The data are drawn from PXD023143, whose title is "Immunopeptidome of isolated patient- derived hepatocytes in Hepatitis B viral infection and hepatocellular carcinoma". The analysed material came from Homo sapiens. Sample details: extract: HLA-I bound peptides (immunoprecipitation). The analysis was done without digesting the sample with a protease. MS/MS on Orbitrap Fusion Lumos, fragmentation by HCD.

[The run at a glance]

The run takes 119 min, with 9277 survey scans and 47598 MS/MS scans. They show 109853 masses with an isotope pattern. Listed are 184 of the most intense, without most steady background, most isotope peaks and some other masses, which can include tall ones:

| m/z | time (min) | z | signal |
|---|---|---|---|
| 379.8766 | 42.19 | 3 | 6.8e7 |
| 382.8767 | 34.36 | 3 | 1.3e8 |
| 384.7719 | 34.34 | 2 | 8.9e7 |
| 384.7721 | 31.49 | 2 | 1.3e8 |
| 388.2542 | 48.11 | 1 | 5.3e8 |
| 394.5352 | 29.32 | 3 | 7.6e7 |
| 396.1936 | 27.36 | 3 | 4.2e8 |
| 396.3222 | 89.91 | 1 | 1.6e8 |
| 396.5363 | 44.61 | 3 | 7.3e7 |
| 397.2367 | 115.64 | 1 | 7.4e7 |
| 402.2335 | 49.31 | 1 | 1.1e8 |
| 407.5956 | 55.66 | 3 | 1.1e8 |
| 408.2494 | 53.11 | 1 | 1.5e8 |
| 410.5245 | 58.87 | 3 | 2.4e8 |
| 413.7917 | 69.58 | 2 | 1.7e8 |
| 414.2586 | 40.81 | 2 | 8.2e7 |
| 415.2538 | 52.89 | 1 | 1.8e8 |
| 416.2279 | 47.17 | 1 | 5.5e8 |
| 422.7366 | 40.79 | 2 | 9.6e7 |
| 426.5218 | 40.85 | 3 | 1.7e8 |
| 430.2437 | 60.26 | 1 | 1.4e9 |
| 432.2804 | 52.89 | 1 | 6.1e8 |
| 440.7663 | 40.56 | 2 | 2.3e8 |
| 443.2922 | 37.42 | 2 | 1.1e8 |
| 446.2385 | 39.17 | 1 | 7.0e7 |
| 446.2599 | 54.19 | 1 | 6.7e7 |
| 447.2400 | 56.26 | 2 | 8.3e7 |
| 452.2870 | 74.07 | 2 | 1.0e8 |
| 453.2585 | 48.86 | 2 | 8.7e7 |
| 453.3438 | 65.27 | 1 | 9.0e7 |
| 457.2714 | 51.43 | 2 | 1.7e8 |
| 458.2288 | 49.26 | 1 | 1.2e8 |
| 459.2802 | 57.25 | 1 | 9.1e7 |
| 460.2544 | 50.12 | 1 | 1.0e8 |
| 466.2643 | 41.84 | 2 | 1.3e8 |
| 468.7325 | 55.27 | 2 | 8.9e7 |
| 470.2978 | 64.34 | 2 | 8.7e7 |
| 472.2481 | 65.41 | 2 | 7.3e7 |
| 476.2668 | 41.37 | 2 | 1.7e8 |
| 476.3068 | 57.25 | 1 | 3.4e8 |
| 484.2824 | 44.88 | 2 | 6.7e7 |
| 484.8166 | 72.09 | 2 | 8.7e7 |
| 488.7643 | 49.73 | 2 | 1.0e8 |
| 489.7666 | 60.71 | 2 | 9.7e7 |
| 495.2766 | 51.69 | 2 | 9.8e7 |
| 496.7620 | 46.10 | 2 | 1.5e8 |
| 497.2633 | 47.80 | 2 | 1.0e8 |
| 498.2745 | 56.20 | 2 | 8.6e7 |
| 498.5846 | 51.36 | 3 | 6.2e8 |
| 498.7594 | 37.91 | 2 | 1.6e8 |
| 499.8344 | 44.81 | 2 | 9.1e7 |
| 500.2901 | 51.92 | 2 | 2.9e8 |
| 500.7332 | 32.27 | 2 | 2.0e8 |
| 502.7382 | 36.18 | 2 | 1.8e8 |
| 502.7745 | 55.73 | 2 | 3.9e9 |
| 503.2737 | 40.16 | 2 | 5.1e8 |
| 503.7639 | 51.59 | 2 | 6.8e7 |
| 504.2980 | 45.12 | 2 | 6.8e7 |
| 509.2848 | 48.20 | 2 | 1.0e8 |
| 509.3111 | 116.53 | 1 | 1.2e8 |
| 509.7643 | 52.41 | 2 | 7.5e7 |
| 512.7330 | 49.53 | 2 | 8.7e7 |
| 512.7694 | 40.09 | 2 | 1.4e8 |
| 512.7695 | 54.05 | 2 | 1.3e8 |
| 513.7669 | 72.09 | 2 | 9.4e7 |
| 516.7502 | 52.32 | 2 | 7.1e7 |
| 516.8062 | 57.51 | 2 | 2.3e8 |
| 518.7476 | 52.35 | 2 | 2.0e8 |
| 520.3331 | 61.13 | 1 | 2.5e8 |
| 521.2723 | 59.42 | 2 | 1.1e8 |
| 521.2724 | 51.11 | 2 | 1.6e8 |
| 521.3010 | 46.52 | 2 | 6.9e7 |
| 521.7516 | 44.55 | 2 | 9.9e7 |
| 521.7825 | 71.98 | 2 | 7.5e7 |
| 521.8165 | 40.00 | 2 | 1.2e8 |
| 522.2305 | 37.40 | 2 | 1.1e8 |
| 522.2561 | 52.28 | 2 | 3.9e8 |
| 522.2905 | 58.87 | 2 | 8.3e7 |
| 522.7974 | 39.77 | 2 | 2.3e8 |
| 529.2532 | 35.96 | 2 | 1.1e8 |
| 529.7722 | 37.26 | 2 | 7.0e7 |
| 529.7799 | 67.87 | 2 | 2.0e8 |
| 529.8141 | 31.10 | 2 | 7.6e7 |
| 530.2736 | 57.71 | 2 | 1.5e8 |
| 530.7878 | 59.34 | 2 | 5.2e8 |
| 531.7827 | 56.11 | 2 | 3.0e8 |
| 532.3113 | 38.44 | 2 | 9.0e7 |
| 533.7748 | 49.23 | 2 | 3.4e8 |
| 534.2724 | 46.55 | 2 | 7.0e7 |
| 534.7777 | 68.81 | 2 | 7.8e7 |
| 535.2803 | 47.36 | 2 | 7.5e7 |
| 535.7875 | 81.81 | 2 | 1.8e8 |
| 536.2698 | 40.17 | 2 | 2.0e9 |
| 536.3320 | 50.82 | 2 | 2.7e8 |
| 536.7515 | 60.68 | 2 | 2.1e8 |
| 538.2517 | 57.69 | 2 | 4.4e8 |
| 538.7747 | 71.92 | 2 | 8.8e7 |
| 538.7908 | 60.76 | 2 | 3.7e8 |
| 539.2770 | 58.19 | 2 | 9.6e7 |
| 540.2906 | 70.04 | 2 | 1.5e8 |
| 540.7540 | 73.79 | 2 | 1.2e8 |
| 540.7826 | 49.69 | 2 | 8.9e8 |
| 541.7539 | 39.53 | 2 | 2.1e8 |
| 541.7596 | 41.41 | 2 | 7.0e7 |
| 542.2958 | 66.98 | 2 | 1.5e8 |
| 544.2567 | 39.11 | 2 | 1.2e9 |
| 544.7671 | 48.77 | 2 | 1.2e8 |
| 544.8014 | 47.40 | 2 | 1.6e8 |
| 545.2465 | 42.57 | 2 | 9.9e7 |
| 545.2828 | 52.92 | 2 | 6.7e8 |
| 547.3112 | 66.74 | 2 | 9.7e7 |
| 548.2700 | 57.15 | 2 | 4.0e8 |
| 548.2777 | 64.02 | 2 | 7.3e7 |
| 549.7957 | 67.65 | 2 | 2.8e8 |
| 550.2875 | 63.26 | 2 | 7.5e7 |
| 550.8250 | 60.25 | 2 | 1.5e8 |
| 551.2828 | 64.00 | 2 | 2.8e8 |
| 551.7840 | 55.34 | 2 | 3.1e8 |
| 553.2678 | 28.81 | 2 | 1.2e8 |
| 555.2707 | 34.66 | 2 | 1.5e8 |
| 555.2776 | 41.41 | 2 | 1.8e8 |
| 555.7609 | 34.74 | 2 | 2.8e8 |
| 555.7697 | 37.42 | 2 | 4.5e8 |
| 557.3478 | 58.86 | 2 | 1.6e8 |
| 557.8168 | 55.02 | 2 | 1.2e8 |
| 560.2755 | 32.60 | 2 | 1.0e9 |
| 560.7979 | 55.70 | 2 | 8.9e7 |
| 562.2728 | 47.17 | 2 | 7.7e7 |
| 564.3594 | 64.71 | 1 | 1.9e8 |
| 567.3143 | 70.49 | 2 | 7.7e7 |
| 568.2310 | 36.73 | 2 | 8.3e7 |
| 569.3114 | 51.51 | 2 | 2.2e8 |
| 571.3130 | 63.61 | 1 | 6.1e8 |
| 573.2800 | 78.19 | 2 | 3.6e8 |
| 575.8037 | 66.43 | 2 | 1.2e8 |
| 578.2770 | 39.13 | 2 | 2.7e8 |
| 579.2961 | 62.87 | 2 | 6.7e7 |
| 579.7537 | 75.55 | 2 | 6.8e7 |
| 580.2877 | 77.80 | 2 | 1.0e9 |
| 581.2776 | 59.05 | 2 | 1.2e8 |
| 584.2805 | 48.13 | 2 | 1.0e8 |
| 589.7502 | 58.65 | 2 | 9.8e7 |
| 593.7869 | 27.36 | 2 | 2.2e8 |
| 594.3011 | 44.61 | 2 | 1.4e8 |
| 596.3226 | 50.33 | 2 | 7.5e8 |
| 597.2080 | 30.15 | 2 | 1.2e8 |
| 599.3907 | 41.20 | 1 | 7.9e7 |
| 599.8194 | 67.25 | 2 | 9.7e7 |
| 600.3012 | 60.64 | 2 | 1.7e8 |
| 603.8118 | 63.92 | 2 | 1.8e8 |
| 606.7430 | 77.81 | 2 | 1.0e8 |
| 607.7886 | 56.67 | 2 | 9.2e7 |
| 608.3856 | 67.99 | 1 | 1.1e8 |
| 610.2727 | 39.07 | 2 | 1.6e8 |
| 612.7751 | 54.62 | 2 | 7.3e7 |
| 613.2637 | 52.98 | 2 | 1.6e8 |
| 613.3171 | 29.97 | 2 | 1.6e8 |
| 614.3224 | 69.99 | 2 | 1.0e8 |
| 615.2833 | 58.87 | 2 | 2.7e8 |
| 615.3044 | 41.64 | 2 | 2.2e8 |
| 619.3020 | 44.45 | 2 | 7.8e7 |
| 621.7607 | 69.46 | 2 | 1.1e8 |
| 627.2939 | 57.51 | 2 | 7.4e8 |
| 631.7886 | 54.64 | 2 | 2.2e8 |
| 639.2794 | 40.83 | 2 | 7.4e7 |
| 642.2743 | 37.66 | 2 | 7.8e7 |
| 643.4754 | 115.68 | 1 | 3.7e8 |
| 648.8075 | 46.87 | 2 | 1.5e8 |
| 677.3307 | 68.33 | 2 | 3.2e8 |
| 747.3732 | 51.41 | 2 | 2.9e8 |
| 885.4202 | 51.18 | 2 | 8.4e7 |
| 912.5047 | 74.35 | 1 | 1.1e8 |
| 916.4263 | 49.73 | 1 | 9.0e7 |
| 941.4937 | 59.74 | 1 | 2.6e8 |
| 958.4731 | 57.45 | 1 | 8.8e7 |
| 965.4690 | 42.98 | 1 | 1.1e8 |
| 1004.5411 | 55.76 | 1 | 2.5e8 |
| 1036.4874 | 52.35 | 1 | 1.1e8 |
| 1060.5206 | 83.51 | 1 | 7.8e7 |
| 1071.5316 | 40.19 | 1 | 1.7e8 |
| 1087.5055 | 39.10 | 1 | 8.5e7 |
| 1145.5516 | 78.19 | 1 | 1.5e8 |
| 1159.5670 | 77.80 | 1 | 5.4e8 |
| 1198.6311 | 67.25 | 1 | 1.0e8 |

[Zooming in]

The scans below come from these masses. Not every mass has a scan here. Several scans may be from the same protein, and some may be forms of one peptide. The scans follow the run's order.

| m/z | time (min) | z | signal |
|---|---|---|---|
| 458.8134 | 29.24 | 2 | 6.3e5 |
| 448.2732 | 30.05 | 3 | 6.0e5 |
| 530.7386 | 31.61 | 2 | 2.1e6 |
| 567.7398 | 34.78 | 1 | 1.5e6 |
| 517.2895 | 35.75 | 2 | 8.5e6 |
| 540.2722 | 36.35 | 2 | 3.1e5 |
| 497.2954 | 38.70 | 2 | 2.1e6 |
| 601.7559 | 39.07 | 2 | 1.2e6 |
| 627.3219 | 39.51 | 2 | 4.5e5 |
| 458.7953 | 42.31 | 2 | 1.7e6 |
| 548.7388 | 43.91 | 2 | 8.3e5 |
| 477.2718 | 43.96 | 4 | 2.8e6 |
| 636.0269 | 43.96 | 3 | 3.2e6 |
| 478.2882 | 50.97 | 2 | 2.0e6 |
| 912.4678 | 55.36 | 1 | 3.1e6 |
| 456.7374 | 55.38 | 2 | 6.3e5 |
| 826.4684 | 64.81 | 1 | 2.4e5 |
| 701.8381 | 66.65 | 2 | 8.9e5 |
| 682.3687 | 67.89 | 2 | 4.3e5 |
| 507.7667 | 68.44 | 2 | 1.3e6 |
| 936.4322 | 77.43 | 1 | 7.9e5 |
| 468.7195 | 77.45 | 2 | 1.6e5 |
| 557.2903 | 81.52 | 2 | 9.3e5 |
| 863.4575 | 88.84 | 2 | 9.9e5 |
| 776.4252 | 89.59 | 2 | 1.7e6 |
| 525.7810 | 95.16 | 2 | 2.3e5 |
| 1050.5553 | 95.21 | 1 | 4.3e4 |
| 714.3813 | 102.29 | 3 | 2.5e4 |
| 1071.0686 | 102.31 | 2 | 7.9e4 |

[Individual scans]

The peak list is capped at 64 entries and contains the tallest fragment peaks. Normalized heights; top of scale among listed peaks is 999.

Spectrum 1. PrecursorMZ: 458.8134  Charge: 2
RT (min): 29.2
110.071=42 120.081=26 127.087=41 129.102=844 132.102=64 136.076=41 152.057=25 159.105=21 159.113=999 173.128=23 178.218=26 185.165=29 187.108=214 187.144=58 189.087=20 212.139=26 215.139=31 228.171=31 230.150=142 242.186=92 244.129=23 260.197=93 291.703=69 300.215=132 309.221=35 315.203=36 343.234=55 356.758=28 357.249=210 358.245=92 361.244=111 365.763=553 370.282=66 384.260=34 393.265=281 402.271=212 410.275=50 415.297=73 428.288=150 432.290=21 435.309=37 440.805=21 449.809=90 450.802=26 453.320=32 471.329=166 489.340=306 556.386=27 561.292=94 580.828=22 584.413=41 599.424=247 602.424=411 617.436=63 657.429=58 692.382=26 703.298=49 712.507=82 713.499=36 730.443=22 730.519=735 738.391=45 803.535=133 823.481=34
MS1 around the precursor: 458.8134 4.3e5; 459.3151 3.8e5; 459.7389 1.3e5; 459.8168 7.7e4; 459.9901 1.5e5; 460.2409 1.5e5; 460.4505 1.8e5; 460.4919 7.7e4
Best match: SVKIKTKL 99%
Protein: THO complex subunit 2 (THOC2, Q8NI27)
Labelled peaks: 132.102 is y1, 260.197 is y2, 361.244 is y3, 489.340 is y4, 602.424 is y5, 730.519 is y6, 365.763 is y6++, 415.297 is y7++, 187.108 is b2, 315.203 is b3, 428.288 is b4, 556.386 is b5, 657.429 is b6, 393.265 is b7++, 242.186 is y2-H2O, 343.234 is y3-H2O, 471.329 is y4-H2O, 584.413 is y5-H2O, 712.507 is y6-H2O, 713.499 is y6-NH3, 356.758 is y6-H2O++, 357.249 is y6-NH3++, 410.275 is b4-H2O, 384.260 is b7-H2O++, 159.113 is a2, 449.809 is p-H2O++, 212.139 is internal-KT-H2O, 228.171 is internal-VK, 230.150 is internal-KT, 358.245 is internal-KTK, 370.282 is internal-KIK

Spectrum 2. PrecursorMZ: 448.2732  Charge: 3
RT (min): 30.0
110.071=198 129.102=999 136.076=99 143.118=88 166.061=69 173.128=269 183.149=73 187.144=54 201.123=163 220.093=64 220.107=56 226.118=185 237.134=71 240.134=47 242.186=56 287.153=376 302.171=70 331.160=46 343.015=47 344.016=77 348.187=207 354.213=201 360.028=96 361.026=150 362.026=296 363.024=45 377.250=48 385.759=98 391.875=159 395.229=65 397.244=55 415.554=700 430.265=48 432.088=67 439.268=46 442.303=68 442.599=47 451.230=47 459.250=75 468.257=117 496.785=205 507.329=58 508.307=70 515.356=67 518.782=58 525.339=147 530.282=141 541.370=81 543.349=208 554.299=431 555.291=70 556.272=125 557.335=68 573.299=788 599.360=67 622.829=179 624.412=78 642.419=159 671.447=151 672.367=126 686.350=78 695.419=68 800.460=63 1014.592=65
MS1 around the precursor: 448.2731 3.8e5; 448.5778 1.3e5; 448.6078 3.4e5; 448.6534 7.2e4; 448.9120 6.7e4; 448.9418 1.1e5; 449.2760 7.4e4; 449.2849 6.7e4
Best match: KTVTIKVPQKNS 99%
Protein: Aldehyde dehydrogenase X, mitochondrial (ALDH1B1, P30837)
Labelled peaks: 220.093 is y2, 348.187 is y3, 573.299 is y5, 287.153 is y5++, 672.367 is y6, 800.460 is y7, 1014.592 is y9, 557.335 is y10++, 430.265 is b4, 543.349 is b5, 671.447 is b6, 385.759 is b7++, 331.160 is y3-NH3, 555.291 is y5-H2O, 556.272 is y5-NH3, 525.339 is b5-H2O, 377.250 is b7-NH3++, 515.356 is a5, 442.599 is p-NH3+++, 302.171 is internal-TVT, 354.213 is internal-PQK, 442.303 is internal-VTIK, 468.257 is internal-PQKN

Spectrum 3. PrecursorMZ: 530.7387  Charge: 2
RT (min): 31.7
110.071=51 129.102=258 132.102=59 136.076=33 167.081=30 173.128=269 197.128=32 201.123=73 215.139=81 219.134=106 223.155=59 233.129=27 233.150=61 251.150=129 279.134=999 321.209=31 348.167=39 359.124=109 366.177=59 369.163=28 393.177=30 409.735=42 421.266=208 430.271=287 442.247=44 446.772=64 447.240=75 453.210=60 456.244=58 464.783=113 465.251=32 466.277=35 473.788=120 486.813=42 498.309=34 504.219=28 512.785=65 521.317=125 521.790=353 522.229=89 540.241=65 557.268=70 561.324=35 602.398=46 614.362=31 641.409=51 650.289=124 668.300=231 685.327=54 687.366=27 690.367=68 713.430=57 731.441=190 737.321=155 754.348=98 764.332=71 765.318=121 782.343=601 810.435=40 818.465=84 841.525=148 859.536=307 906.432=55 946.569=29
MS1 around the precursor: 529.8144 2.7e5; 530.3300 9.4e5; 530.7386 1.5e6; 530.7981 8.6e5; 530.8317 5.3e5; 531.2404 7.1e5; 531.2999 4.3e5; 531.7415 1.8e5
Best match: HLDSSQNPY 99%
Protein: ATP-binding cassette sub-family A member 9 (ABCA9, Q8IUA7)
Labelled peaks: 279.134 is y2, 393.177 is y3, 251.150 is b2, 366.177 is b3, 453.210 is b4, 540.241 is b5, 668.300 is b6, 782.343 is b7, 348.167 is b3-H2O, 650.289 is b6-H2O, 764.332 is b7-H2O, 765.318 is b7-NH3, 223.155 is a2, 754.348 is a7, 522.229 is p-NH3++, 110.071 is imm(H), 136.076 is imm(Y)
Probable second peptide in the scan: SLKERVKSL, 2+, precursor 530.33. Ions: 132.102 is y1, 201.123 is b2, 219.134 is y2, 602.398 is y5, 614.362 is b5, 713.430 is b6, 731.441 is y6, 841.525 is b7, 859.536 is y7

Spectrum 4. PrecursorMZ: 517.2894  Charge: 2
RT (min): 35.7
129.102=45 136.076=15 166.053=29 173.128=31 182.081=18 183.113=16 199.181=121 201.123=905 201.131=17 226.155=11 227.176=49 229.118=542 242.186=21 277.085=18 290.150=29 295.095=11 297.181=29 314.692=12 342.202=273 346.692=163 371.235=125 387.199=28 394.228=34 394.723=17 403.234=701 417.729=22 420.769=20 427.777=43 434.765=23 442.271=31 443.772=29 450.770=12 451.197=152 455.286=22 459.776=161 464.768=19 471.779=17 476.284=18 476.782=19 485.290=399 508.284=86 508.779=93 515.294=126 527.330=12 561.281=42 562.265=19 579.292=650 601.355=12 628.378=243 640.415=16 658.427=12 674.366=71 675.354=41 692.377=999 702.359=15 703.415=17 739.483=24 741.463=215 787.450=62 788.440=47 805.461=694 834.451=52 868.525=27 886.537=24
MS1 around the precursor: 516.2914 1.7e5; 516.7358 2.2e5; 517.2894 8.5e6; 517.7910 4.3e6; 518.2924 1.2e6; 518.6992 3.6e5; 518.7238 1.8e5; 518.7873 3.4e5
Best match: DIIIKREM[Oxidation] 99%
Protein: Protein diaphanous homolog 1 (DIAPH1, O60610)
Labelled peaks: 166.053 is y1, 295.095 is y2, 451.197 is y3, 579.292 is y4, 290.150 is y4++, 692.377 is y5, 346.692 is y5++, 805.461 is y6, 403.234 is y6++, 459.776 is y7++, 229.118 is b2, 342.202 is b3, 455.286 is b4, 739.483 is b6, 868.525 is b7, 434.765 is b7++, 277.085 is y2-H2O, 387.199 is y3-CH4SO, 515.294 is y4-CH4SO, 561.281 is y4-H2O, 562.265 is y4-NH3, 628.378 is y5-CH4SO, 674.366 is y5-H2O, 675.354 is y5-NH3, 314.692 is y5-CH4SO++, 741.463 is y6-CH4SO, 787.450 is y6-H2O, 788.440 is y6-NH3, 371.235 is y6-CH4SO++, 394.228 is y6-H2O++, 394.723 is y6-NH3++, 427.777 is y7-CH4SO++, 450.770 is y7-H2O++, 201.123 is a2, 485.290 is p-CH4SO++, 508.284 is p-H2O++, 508.779 is p-NH3++, 199.181 is internal-II-CO, 227.176 is internal-II, 242.186 is internal-IK, 527.330 is internal-IKRE

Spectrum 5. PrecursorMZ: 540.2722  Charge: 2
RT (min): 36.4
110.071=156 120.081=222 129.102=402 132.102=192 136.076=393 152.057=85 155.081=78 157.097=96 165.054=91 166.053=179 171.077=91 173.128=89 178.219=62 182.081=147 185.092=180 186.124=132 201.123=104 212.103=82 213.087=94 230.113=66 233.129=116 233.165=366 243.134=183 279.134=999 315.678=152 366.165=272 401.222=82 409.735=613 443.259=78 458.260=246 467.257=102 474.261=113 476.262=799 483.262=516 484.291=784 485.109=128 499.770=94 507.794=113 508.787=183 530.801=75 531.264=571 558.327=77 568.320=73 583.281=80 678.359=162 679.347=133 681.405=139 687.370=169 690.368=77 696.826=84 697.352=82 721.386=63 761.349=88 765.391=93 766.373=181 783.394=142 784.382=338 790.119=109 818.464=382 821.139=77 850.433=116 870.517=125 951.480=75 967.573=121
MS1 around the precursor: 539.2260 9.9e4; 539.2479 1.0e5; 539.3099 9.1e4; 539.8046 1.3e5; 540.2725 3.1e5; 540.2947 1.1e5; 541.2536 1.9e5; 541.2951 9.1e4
Best match: QTENKISPY 99%
Protein: SAGA-associated factor 29 (SGF29, Q96ES7)
Labelled peaks: 182.081 is y1, 279.134 is y2, 366.165 is y3, 721.386 is y6, 850.433 is y7, 951.480 is y8, 230.113 is b2, 212.103 is b2-H2O, 213.087 is b2-NH3, 583.281 is b5-H2O, 697.352 is b6-NH3, 783.394 is b7-H2O, 784.382 is b7-NH3, 531.264 is p-H2O++, 443.259 is internal-NKIS, 136.076 is imm(Y)

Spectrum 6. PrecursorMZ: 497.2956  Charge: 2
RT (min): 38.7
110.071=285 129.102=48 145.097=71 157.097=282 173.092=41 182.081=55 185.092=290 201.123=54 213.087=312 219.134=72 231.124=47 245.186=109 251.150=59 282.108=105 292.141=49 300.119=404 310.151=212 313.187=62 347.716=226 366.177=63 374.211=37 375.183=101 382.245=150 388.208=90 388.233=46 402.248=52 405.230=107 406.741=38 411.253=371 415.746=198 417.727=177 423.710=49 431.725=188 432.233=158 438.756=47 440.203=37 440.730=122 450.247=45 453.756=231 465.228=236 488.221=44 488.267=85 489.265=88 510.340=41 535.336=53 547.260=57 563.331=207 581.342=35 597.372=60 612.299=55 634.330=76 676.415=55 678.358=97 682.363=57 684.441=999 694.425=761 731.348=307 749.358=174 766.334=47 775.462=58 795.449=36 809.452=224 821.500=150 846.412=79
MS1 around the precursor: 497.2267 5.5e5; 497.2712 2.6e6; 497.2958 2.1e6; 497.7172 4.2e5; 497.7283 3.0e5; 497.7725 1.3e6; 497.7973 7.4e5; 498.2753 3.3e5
Best match: TAHPRVLTV 99%
Protein: TATA box-binding protein-associated factor RNA polymerase I subunit C (TAF1C, Q15572)
Labelled peaks: 219.134 is y2, 684.441 is y6, 821.500 is y7, 411.253 is y7++, 173.092 is b2, 310.151 is b3, 775.462 is b7, 388.233 is b7++, 438.756 is b8++, 201.123 is y2-H2O, 402.248 is y7-H2O++, 292.141 is b3-H2O, 145.097 is a2, 110.071 is imm(H)
Probable second peptide in the scan: SPDPSKHLL, 2+, precursor 497.27. Ions: 185.092 is b2, 245.186 is y2, 300.119 is b3, 382.245 is y3, 510.340 is y4, 597.372 is y5, 612.299 is b6, 694.425 is y6, 749.358 is b7, 809.452 is y7

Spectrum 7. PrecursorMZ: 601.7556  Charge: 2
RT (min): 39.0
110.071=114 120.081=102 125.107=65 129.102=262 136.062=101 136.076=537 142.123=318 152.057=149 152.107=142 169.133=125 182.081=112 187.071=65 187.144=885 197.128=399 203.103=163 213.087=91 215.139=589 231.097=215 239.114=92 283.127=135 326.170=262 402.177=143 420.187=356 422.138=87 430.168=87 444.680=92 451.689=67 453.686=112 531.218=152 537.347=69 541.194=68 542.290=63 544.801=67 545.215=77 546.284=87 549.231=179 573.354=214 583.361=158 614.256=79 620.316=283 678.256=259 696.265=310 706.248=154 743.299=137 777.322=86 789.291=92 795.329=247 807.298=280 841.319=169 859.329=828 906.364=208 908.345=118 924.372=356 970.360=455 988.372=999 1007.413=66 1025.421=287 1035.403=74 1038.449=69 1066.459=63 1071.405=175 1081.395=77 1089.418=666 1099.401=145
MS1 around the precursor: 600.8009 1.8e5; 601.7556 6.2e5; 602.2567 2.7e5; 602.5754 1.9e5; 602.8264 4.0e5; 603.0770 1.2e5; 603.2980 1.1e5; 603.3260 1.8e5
Best match: LTEYM[Oxidation]EHTY 99%
Protein: Oxysterol-binding protein-related protein 1 (OSBPL1A, Q9BXW6)
Labelled peaks: 182.081 is y1, 283.127 is y2, 420.187 is y3, 549.231 is y4, 696.265 is y5, 859.329 is y6, 430.168 is y6++, 988.372 is y7, 1089.418 is y8, 545.215 is y8++, 215.139 is b2, 402.177 is y3-H2O, 531.218 is y4-H2O, 678.256 is y5-H2O, 795.329 is y6-CH4SO, 841.319 is y6-H2O, 924.372 is y7-CH4SO, 970.360 is y7-H2O, 1025.421 is y8-CH4SO, 1071.405 is y8-H2O, 197.128 is b2-H2O, 326.170 is b3-H2O, 451.689 is b7-H2O++, 187.144 is a2, 203.103 is internal-TE-CO, 213.087 is internal-TE-H2O, 231.097 is internal-TE, 239.114 is internal-HT, 541.194 is internal-TEYM[Oxidation], 110.071 is imm(H), 136.076 is imm(Y)

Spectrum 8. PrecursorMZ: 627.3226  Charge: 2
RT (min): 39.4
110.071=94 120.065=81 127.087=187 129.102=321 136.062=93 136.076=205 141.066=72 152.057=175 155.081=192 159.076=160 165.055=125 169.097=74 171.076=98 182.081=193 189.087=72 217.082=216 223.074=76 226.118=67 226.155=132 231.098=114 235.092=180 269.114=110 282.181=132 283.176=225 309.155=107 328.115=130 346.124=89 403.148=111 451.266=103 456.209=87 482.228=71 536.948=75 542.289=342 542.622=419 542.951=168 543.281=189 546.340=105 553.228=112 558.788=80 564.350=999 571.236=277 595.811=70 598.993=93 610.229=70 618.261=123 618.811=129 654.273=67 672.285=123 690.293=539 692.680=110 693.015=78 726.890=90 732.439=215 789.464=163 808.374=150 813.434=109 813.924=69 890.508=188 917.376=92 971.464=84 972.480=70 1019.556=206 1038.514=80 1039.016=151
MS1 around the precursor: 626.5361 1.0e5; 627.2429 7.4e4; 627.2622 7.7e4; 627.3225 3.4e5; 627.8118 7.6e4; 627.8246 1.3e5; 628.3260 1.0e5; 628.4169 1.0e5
Best match: GPKPALPAGTEDT 99%
Protein: Gelsolin (GSN, P06396)
Labelled peaks: 120.065 is y1, 235.092 is y2, 690.293 is y7, 971.464 is y10, 155.081 is b2, 283.176 is b3, 451.266 is b5, 564.350 is b6, 732.439 is b8, 789.464 is b9, 890.508 is b10, 1019.556 is b11, 217.082 is y2-H2O, 346.124 is y3-H2O, 672.285 is y7-H2O, 546.340 is b6-H2O, 558.788 is b12-H2O++, 127.087 is a2, 618.811 is p-NH3++, 141.066 is internal-GT-H2O, 159.076 is internal-GT, 169.097 is internal-PA, 226.118 is internal-PAG, 226.155 is internal-PK, 231.098 is internal-TE, 282.181 is internal-PAL, 403.148 is internal-GTED, 456.209 is internal-PAGTE, 571.236 is internal-PAGTED

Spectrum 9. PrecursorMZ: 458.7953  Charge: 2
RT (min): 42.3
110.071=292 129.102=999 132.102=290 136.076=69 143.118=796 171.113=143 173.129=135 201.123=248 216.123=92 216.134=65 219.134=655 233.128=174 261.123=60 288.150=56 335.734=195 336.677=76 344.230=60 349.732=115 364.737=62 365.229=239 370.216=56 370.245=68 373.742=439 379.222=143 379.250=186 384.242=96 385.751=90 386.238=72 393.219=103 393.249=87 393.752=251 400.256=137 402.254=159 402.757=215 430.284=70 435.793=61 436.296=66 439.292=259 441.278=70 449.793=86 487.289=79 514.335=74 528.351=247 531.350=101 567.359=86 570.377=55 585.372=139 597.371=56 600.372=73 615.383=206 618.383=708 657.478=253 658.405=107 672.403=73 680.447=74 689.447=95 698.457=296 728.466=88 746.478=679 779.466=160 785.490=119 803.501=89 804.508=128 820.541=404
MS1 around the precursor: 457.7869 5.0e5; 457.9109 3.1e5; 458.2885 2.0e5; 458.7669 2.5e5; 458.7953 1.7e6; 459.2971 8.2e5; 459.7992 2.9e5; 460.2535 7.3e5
Best match: GLKSKALSL 99%
Protein: DNA repair protein RAD52 homolog (RAD52, P43351)
Labelled peaks: 132.102 is y1, 219.134 is y2, 531.350 is y5, 618.383 is y6, 746.478 is y7, 373.742 is y7++, 430.284 is y8++, 171.113 is b2, 386.238 is b4, 514.335 is b5, 585.372 is b6, 698.457 is b7, 349.732 is b7++, 785.490 is b8, 393.249 is b8++, 201.123 is y2-H2O, 600.372 is y6-H2O, 728.466 is y7-H2O, 364.737 is y7-H2O++, 365.229 is y7-NH3++, 567.359 is b6-H2O, 680.447 is b7-H2O, 384.242 is b8-H2O++, 143.118 is a2, 449.793 is p-H2O++, 216.134 is internal-KS, 344.230 is internal-KSK, 400.256 is internal-SKAL

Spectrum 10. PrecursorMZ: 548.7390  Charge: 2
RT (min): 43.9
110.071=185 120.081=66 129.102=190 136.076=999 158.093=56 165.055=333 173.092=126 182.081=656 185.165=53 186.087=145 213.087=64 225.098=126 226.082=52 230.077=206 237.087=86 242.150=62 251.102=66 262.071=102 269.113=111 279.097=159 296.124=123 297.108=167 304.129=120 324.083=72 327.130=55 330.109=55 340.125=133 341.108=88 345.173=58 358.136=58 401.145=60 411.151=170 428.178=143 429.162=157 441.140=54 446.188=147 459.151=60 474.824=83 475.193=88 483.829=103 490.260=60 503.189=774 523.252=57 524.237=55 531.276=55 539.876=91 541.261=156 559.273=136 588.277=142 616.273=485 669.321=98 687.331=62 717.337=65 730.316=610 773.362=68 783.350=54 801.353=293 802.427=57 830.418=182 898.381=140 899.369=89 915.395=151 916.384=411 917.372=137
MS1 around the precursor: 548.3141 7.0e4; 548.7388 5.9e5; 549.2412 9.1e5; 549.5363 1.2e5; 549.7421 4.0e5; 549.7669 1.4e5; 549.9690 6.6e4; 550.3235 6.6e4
Best match: HSDYINANY 99%
Protein: Receptor-type tyrosine-protein phosphatase T (PTPRT, O14522) (or a close relative)
Labelled peaks: 182.081 is y1, 296.124 is y2, 225.098 is b2, 340.125 is b3, 503.189 is b4, 616.273 is b5, 730.316 is b6, 801.353 is b7, 915.395 is b8, 279.097 is y2-NH3, 475.193 is a4, 588.277 is a5, 773.362 is a7, 158.093 is internal-NA-CO, 186.087 is internal-NA, 110.071 is imm(H), 136.076 is imm(Y)

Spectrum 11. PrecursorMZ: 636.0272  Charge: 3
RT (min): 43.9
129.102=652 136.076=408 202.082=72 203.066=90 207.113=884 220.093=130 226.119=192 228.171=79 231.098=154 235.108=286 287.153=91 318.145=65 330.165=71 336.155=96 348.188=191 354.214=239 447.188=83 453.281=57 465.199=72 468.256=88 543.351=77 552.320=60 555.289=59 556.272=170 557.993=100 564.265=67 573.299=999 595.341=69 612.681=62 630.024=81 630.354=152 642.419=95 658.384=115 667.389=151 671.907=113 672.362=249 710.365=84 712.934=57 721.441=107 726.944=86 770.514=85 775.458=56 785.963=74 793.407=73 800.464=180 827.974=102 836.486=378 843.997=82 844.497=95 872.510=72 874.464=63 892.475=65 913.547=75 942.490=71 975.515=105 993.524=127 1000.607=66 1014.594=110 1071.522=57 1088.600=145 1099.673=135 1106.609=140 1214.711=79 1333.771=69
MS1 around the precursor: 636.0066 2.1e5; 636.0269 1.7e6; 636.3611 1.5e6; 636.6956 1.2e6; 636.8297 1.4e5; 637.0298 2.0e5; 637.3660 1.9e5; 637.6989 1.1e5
Compared with scan 2, the neutral mass is about 563.26 Da heavier. The peaks in common include that scan's y2, y3, y5, y5++, y6, y7 and y9. Moved by the same mass, divided by the ion's charge: that scan's b4 to 993.524 (b9 here), b5 to 1106.609 (b10 here), b7++ to 667.389 (b12++ here).
Best match: AYTEVKTVTIKVPQKNS 99%
Protein: Aldehyde dehydrogenase X, mitochondrial (ALDH1B1, P30837)
Labelled peaks: 220.093 is y2, 348.188 is y3, 573.299 is y5, 287.153 is y5++, 672.362 is y6, 800.464 is y7, 913.547 is y8, 1014.594 is y9, 1214.711 is y11, 671.907 is y12++, 721.441 is y13++, 785.963 is y14++, 836.486 is y15++, 557.993 is y15+++, 235.108 is b2, 336.155 is b3, 465.199 is b4, 564.265 is b5, 793.407 is b7, 892.475 is b8, 993.524 is b9, 1106.609 is b10, 1333.771 is b12, 667.389 is b12++, 843.997 is b15++, 202.082 is y2-H2O, 203.066 is y2-NH3, 555.289 is y5-H2O, 556.272 is y5-NH3, 712.934 is y13-NH3++, 827.974 is y15-NH3++, 318.145 is b3-H2O, 447.188 is b4-H2O, 874.464 is b8-H2O, 975.515 is b9-H2O, 1088.600 is b10-H2O, 658.384 is b12-H2O++, 207.113 is a2, 630.024 is p-H2O+++, 630.354 is p-NH3+++, 226.119 is internal-PQ, 228.171 is internal-VK, 231.098 is internal-TE, 330.165 is internal-TEV, 354.214 is internal-PQK, 453.281 is internal-KVPQ, 468.256 is internal-PQKN, 136.076 is imm(Y), 844.497 is b15++ iso1

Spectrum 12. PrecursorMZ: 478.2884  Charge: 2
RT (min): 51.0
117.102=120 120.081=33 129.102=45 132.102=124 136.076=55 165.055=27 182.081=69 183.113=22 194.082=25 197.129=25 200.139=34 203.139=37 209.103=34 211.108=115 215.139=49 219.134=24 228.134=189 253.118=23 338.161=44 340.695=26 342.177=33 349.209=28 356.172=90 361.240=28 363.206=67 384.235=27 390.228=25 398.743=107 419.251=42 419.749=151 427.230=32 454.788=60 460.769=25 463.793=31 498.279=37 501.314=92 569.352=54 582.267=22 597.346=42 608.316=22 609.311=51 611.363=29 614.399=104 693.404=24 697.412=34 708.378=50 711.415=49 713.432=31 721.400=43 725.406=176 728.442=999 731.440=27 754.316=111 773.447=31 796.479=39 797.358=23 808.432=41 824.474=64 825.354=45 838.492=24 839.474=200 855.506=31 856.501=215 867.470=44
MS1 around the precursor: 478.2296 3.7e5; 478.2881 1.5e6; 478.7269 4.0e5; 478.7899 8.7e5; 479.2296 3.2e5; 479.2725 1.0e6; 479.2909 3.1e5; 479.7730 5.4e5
Best match: VQNIRNVL 99%
Protein: E3 ubiquitin-protein ligase HERC2 (HERC2, O95714) (or a close relative)
Labelled peaks: 132.102 is y1, 501.314 is y4, 614.399 is y5, 728.442 is y6, 856.501 is y7, 228.134 is b2, 342.177 is b3, 611.363 is b5, 725.406 is b6, 363.206 is b6++, 824.474 is b7, 711.415 is y6-NH3, 839.474 is y7-NH3, 211.108 is b2-NH3, 708.378 is b6-NH3, 200.139 is a2, 697.412 is a6, 796.479 is a7, 384.235 is internal-NIR, 498.279 is internal-NIRN

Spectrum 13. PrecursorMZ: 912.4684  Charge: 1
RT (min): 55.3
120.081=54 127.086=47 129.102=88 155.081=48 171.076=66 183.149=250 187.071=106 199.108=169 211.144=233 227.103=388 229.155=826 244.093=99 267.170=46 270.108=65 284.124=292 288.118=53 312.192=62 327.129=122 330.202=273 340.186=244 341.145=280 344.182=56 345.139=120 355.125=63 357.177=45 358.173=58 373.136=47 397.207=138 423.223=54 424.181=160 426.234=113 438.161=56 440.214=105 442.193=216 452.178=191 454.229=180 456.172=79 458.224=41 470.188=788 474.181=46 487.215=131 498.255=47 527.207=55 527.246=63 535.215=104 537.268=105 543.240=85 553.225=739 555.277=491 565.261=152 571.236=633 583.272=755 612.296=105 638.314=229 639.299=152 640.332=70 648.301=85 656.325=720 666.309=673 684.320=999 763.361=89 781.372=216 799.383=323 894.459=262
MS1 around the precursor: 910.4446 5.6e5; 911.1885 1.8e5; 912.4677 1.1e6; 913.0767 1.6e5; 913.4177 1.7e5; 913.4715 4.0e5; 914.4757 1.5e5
Best match: LPEGGETPL 95%
Protein: Gelsolin (GSN, P06396) (or a close relative)
Labelled peaks: 229.155 is y2, 330.202 is y3, 799.383 is y8, 211.144 is b2, 340.186 is b3, 397.207 is b4, 454.229 is b5, 583.272 is b6, 684.320 is b7, 781.372 is b8, 498.255 is y5-H2O, 555.277 is y6-H2O, 565.261 is b6-H2O, 666.309 is b7-H2O, 763.361 is b8-H2O, 183.149 is a2, 312.192 is a3, 426.234 is a5, 656.325 is a7, 894.459 is p-H2O, 187.071 is internal-EG, 199.108 is internal-TP, 227.103 is internal-PE, 244.093 is internal-EGG, 270.108 is internal-GET-H2O, 284.124 is internal-PEG, 288.118 is internal-GET, 341.145 is internal-PEGG, 345.139 is internal-GGET, 373.136 is internal-EGGE, 470.188 is internal-PEGGE, 571.236 is internal-PEGGET

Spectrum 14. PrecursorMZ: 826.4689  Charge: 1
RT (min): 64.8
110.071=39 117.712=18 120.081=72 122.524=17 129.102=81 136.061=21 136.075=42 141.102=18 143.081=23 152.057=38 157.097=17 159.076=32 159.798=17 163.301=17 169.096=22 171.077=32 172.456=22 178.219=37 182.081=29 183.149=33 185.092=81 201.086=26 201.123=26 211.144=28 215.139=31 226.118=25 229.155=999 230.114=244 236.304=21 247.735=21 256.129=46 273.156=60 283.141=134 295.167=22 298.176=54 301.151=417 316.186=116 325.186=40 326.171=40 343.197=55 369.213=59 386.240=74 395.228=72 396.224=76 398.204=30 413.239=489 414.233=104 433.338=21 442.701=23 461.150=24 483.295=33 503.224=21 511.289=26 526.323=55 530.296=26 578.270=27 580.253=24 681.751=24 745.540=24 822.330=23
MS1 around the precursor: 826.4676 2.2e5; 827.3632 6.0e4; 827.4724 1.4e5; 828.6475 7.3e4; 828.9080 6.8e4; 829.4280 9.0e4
Best match: SAAALPSPI 95%
Protein: Aldehyde dehydrogenase X, mitochondrial (ALDH1B1, P30837)
Labelled peaks: 229.155 is y2, 316.186 is y3, 413.239 is y4, 526.323 is y5, 159.076 is b2, 230.114 is b3, 301.151 is b4, 414.233 is b5, 511.289 is b6, 211.144 is y2-H2O, 298.176 is y3-H2O, 395.228 is y4-H2O, 283.141 is b4-H2O, 396.224 is b5-H2O, 273.156 is a4, 386.240 is a5, 483.295 is a6, 143.081 is internal-AA, 157.097 is internal-PS-CO, 185.092 is internal-PS, 369.213 is internal-ALPS

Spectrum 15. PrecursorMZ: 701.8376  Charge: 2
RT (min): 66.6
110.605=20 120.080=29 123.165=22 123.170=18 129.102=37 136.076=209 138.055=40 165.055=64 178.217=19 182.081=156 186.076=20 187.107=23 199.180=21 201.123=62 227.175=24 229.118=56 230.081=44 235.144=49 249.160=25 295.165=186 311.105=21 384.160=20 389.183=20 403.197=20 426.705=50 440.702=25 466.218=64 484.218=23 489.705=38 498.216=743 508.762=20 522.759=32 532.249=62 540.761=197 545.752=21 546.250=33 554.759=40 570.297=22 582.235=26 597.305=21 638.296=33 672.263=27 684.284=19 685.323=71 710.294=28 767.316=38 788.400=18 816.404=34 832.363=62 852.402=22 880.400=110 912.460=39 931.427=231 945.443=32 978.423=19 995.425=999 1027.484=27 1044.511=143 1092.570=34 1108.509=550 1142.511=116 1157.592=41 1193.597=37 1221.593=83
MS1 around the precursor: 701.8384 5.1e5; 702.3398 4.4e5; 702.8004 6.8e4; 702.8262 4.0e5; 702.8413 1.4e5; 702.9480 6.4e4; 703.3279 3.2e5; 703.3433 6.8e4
Best match: YM[Oxidation]DRQGIDILY 99%
Protein: Alanine--glyoxylate aminotransferase (AGXT, P21549)
Labelled peaks: 182.081 is y1, 295.165 is y2, 1092.570 is y9, 311.105 is b2, 582.235 is b4, 710.294 is b5, 767.316 is b6, 384.160 is b6++, 880.400 is b7, 440.702 is b7++, 995.425 is b8, 498.216 is b8++, 1108.509 is b9, 554.759 is b9++, 1221.593 is b10, 816.404 is b7-CH4SO, 931.427 is b8-CH4SO, 489.705 is b8-NH3++, 1044.511 is b9-CH4SO, 545.752 is b9-H2O++, 546.250 is b9-NH3++, 1157.592 is b10-CH4SO, 852.402 is a7, 1193.597 is a10, 199.180 is internal-IL-CO, 201.123 is internal-ID-CO, 227.175 is internal-IL, 229.118 is internal-ID, 136.076 is imm(Y)

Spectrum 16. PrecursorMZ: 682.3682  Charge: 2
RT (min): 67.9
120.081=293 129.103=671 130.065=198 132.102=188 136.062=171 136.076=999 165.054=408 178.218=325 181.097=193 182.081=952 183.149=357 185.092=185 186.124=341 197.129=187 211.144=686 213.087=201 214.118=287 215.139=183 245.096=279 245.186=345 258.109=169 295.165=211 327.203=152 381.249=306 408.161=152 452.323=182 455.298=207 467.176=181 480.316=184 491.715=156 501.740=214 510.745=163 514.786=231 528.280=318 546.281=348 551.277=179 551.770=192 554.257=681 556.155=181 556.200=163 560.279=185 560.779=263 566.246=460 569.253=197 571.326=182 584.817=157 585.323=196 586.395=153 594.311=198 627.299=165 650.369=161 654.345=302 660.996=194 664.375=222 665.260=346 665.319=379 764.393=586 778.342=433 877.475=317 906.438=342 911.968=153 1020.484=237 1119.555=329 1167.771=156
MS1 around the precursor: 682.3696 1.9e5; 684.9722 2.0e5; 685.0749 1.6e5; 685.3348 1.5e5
Best match: M[Oxidation]PYQEIKNVIL 99%
Protein: Protein diaphanous homolog 1 (DIAPH1, O60610)
Labelled peaks: 132.102 is y1, 245.186 is y2, 586.395 is y5, 245.096 is b2, 408.161 is b3, 665.260 is b5, 778.342 is b6, 906.438 is b7, 1020.484 is b8, 510.745 is b8++, 1119.555 is b9, 560.279 is b9++, 181.097 is b2-CH4SO, 501.740 is b8-H2O++, 551.277 is b9-H2O++, 551.770 is b9-NH3++, 650.369 is p-CH4SO++, 327.203 is internal-NVI, 455.298 is internal-IKNV, 136.076 is imm(Y)

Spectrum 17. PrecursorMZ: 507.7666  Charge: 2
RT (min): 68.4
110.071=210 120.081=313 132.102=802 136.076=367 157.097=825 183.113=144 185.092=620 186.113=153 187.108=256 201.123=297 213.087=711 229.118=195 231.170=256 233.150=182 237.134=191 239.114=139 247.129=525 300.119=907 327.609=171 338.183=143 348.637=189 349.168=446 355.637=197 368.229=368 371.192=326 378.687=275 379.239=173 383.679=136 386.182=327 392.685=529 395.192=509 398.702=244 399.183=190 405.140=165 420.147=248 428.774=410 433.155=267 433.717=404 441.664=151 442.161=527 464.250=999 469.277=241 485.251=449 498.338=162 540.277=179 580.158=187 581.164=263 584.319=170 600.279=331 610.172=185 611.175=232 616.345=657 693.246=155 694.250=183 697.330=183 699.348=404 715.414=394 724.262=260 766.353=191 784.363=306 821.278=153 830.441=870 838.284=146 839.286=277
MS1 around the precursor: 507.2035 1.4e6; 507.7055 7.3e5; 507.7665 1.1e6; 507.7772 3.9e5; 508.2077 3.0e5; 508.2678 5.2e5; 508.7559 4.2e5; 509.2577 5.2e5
Best match: SPDVFTHVL 99%
Protein: Ankyrin repeat and BTB/POZ domain-containing protein 1 (ABTB1, Q969K4)
Labelled peaks: 132.102 is y1, 231.170 is y2, 368.229 is y3, 469.277 is y4, 616.345 is y5, 715.414 is y6, 830.441 is y7, 464.250 is y8++, 185.092 is b2, 300.119 is b3, 399.183 is b4, 784.363 is b7, 392.685 is b7++, 766.353 is b7-H2O, 383.679 is b7-H2O++, 157.097 is a2, 371.192 is a4, 213.087 is internal-PD, 237.134 is internal-HV, 239.114 is internal-TH, 338.183 is internal-THV, 386.182 is internal-FTH, 485.251 is internal-VFTH, 697.330 is internal-PDVFTH, 110.071 is imm(H), 120.081 is imm(F)

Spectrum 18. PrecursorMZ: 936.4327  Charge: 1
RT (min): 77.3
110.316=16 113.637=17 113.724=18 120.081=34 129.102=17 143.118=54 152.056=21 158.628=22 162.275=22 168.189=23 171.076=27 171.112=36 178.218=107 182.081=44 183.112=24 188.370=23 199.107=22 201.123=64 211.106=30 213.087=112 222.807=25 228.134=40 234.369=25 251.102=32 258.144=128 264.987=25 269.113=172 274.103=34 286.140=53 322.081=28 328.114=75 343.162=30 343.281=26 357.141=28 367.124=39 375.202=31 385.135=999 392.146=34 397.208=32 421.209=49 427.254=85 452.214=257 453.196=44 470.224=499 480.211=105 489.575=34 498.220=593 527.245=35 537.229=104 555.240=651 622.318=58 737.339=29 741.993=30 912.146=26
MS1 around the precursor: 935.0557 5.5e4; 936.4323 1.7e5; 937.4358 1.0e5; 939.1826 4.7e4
Best match: [Gln->pyro-Glu]-QTDGLGLSY 99%
Protein: Gelsolin (GSN, P06396)
Labelled peaks: 182.081 is y1, 269.113 is y2, 213.087 is b2, 328.114 is b3, 385.135 is b4, 498.220 is b5, 555.240 is b6, 251.102 is y2-H2O, 421.209 is y4-H2O, 367.124 is b4-H2O, 480.211 is b5-H2O, 537.229 is b6-H2O, 737.339 is b8-H2O, 357.141 is a4, 470.224 is a5, 527.245 is a6, 143.118 is internal-GL-CO, 171.112 is internal-GL, 183.112 is internal-LS-H2O, 201.123 is internal-LS, 228.134 is internal-GLG, 258.144 is internal-GLS, 274.103 is internal-TDG, 286.140 is internal-DGL, 343.162 is internal-DGLG

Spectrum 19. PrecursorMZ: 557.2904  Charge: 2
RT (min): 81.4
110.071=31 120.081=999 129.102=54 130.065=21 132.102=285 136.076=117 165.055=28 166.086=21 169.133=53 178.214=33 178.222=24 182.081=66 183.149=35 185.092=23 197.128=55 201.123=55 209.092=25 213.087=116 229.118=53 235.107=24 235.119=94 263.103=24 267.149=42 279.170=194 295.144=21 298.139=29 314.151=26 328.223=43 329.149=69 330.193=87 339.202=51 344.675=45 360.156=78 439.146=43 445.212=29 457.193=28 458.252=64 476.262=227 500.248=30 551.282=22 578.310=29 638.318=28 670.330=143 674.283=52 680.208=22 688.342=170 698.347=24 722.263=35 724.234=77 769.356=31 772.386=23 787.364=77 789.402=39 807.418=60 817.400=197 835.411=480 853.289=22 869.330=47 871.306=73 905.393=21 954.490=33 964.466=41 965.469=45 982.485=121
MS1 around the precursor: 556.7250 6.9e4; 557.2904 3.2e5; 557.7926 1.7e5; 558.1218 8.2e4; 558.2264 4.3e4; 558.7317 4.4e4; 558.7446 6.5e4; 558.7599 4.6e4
Best match: HPLQPDFFL 99%
Protein: Hydroxysteroid dehydrogenase-like protein 2 (HSDL2, Q6YN16)
Labelled peaks: 132.102 is y1, 279.170 is y2, 638.318 is y5, 235.119 is b2, 476.262 is b4, 688.342 is b6, 344.675 is b6++, 835.411 is b7, 982.485 is b8, 330.193 is b3-H2O, 458.252 is b4-H2O, 670.330 is b6-H2O, 817.400 is b7-H2O, 964.466 is b8-H2O, 807.418 is a7, 954.490 is a8, 185.092 is internal-PD-CO, 213.087 is internal-PD, 235.107 is internal-DF-CO, 263.103 is internal-DF, 267.149 is internal-FF-CO, 295.144 is internal-FF, 339.202 is internal-PLQ, 360.156 is internal-PDF, 551.282 is internal-PLQPD, 698.347 is internal-PLQPDF, 110.071 is imm(H), 120.081 is imm(F), 965.469 is b8-H2O iso1

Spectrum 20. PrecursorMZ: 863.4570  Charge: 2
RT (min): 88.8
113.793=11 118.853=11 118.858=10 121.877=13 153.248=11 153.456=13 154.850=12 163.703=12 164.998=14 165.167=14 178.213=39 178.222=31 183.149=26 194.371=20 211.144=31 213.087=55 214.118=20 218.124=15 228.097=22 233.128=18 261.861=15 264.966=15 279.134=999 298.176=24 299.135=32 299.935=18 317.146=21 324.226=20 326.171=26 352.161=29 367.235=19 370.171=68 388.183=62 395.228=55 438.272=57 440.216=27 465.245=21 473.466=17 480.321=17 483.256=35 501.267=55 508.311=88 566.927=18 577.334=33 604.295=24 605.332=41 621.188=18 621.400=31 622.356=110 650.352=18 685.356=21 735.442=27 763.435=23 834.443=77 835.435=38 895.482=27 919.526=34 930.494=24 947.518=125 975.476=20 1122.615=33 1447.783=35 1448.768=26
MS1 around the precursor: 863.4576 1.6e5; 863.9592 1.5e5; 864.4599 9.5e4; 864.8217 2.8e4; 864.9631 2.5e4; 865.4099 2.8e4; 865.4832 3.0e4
Best match: SSAAALPSPILNPDIPY 90%
Protein: Aldehyde dehydrogenase X, mitochondrial (ALDH1B1, P30837)
Labelled peaks: 279.134 is y2, 604.295 is y5, 317.146 is b4, 388.183 is b5, 501.267 is b6, 685.356 is b8, 895.482 is b10, 1122.615 is b12, 1447.783 is b15, 228.097 is b3-H2O, 299.135 is b4-H2O, 370.171 is b5-H2O, 483.256 is b6-H2O, 183.149 is internal-LP-CO, 211.144 is internal-LP, 213.087 is internal-PD, 214.118 is internal-AAA, 298.176 is internal-LPS, 324.226 is internal-PIL, 326.171 is internal-PDI, 395.228 is internal-LPSP, 438.272 is internal-PILN, 440.216 is internal-LNPD, 508.311 is internal-PSPIL, 622.356 is internal-PSPILN, 650.352 is internal-PILNPD

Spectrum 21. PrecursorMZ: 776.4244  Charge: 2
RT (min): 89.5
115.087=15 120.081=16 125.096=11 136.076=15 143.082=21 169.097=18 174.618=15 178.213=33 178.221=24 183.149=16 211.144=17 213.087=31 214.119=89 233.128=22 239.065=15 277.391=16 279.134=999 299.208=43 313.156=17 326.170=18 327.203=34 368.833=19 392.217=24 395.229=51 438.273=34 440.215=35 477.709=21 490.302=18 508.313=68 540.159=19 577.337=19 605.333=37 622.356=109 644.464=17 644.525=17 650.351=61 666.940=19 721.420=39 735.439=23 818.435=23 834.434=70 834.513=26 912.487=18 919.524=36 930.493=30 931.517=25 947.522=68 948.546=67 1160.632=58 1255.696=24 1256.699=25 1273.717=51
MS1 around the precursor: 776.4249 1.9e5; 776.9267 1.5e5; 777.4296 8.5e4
Compared with scan 20, this peptide measures about 174.07 Da lighter. The peaks in common include scan 20's y2. Moved by the same mass: scan 20's b4 to 143.082 (b2 here), b5 to 214.119 (b3 here), b6 to 327.203 (b4 here), b10 to 721.420 (b8 here), b12 to 948.546 (b10 here).
Best match: AAALPSPILNPDIPY 99%
Protein: Aldehyde dehydrogenase X, mitochondrial (ALDH1B1, P30837)
Labelled peaks: 279.134 is y2, 392.217 is y3, 143.082 is b2, 214.119 is b3, 327.203 is b4, 721.420 is b8, 834.513 is b9, 948.546 is b10, 1160.632 is b12, 1273.717 is b13, 931.517 is b10-NH3, 1255.696 is b13-H2O, 1256.699 is b13-NH3, 115.087 is a2, 299.208 is a4, 183.149 is internal-LP-CO, 211.144 is internal-LP, 213.087 is internal-PD, 326.170 is internal-PDI, 395.229 is internal-LPSP, 438.273 is internal-PILN, 440.215 is internal-LNPD, 508.313 is internal-PSPIL, 622.356 is internal-PSPILN, 650.351 is internal-PILNPD, 136.076 is imm(Y)

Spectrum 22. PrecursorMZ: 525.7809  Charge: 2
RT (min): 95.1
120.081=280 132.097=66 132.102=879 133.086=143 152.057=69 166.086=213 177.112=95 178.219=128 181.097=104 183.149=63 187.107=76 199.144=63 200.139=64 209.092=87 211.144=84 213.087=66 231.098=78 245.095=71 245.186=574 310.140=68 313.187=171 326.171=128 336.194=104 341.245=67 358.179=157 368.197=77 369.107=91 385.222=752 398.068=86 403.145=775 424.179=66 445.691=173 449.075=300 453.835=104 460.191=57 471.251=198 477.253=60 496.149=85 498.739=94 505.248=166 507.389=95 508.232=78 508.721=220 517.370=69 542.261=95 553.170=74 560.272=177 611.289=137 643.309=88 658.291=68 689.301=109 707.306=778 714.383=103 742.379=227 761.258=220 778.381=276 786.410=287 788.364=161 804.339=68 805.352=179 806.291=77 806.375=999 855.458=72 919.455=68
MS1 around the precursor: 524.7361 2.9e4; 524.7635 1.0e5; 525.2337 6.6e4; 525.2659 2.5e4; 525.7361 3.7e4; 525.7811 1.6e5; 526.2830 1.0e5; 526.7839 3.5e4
Best match: M[Oxidation]PLFSDVLL 99%
Protein: PX domain-containing protein kinase-like protein (PXK, Q7Z7A4)
Labelled peaks: 132.102 is y1, 245.186 is y2, 245.095 is b2, 358.179 is b3, 505.248 is b4, 707.306 is b6, 806.375 is b7, 919.455 is b8, 181.097 is b2-CH4SO, 643.309 is b6-CH4SO, 689.301 is b6-H2O, 742.379 is b7-CH4SO, 788.364 is b7-H2O, 855.458 is b8-CH4SO, 477.253 is a4, 778.381 is a7, 560.272 is internal-PLFSD, 120.081 is imm(F)

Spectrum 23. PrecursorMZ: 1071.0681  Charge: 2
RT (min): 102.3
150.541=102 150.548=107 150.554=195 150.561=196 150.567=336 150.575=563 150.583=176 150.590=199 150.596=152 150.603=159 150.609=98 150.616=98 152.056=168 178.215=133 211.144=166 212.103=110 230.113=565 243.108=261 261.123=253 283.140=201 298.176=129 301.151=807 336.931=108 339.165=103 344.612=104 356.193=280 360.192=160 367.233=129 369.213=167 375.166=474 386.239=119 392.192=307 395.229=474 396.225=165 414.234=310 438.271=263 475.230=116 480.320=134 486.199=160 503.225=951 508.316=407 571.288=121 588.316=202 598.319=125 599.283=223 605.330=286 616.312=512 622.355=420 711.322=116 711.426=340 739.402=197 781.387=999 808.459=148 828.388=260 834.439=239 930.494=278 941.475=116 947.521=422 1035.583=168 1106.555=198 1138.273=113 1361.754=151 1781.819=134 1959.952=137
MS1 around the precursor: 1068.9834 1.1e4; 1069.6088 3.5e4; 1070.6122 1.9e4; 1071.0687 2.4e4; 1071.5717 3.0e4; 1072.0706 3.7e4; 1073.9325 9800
Relative to scan 14, the neutral mass is about 1314.66 Da heavier. Recurring here: scan 14's b3, b4 and b5.
Best match: SAAALPSPILNPDIPYNQLF 90%
Protein: Aldehyde dehydrogenase X, mitochondrial (ALDH1B1, P30837)
Labelled peaks: 781.387 is y6, 1106.555 is y9, 230.113 is b3, 301.151 is b4, 414.234 is b5, 598.319 is b7, 808.459 is b9, 1035.583 is b11, 212.103 is b3-H2O, 283.140 is b4-H2O, 396.225 is b5-H2O, 386.239 is a5, 298.176 is internal-LPS, 356.193 is internal-NQL, 369.213 is internal-ALPS, 375.166 is internal-PYN, 395.229 is internal-LPSP, 438.271 is internal-PILN, 503.225 is internal-PYNQ, 508.316 is internal-PSPIL, 616.312 is internal-PYNQL, 622.355 is internal-PSPILN

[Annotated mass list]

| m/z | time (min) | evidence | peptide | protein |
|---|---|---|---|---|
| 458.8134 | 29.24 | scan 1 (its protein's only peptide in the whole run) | SVKIKTKL | THOC2 (rests on one peptide) |
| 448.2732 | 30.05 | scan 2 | KTVTIKVPQKNS | ALDH1B1 |
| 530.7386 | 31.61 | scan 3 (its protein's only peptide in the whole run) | HLDSSQNPY | ABCA9 (rests on one peptide) |
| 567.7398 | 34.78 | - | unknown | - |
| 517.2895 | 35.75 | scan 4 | DIIIKREM[Oxidation] | DIAPH1 |
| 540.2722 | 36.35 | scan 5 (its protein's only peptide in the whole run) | QTENKISPY | SGF29 (rests on one peptide) |
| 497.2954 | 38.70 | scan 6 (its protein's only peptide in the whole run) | TAHPRVLTV | TAF1C (rests on one peptide) |
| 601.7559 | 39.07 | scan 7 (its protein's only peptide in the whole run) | LTEYM[Oxidation]EHTY | OSBPL1A (rests on one peptide) |
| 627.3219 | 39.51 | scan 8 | GPKPALPAGTEDT | GSN |
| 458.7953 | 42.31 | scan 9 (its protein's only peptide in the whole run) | GLKSKALSL | RAD52 (rests on one peptide) |
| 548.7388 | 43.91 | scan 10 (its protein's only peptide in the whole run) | HSDYINANY | PTPRT (or a close relative) (rests on one peptide) |
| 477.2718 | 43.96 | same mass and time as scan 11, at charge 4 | AYTEVKTVTIKVPQKNS | ALDH1B1 |
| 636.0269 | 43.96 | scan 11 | AYTEVKTVTIKVPQKNS | ALDH1B1 |
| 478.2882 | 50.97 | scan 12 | VQNIRNVL | HERC2 (or a close relative) |
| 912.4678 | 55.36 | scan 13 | LPEGGETPL | GSN (or a close relative) |
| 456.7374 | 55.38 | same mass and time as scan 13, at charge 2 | LPEGGETPL | GSN (or a close relative) |
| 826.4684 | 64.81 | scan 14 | SAAALPSPI | ALDH1B1 |
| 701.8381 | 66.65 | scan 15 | YM[Oxidation]DRQGIDILY | AGXT |
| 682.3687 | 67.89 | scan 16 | M[Oxidation]PYQEIKNVIL | DIAPH1 |
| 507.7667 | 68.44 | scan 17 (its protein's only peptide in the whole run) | SPDVFTHVL | ABTB1 (rests on one peptide) |
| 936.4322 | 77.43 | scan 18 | [Gln->pyro-Glu]-QTDGLGLSY | GSN |
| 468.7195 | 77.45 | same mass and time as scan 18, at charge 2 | [Gln->pyro-Glu]-QTDGLGLSY | GSN |
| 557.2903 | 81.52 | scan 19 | HPLQPDFFL | HSDL2 |
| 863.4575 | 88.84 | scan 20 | SSAAALPSPILNPDIPY | ALDH1B1 |
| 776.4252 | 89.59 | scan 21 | AAALPSPILNPDIPY | ALDH1B1 |
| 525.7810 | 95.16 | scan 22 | M[Oxidation]PLFSDVLL | PXK |
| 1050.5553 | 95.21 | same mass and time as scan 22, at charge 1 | M[Oxidation]PLFSDVLL | PXK |
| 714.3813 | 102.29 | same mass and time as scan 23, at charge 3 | SAAALPSPILNPDIPYNQLF | ALDH1B1 |
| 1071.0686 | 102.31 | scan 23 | SAAALPSPILNPDIPYNQLF | ALDH1B1 |

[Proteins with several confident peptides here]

- Scans 2, 11, 14, 20, 21 and 23: 6 peptides of Aldehyde dehydrogenase X, mitochondrial (ALDH1B1, P30837). These scans cover residues 20-40 and 501-517 of its 517 residues.
- Scans 4 and 16: 2 peptides of Protein diaphanous homolog 1 (DIAPH1, O60610). These scans cover residues 117-124 and 869-879 of its 1272 residues.
- Scans 8, 13 and 18: 3 peptides of Gelsolin (GSN, P06396). These scans cover residues 275-287, 380-388 and 401-409 of its 782 residues. 1 of the peptides could also come from a close relative.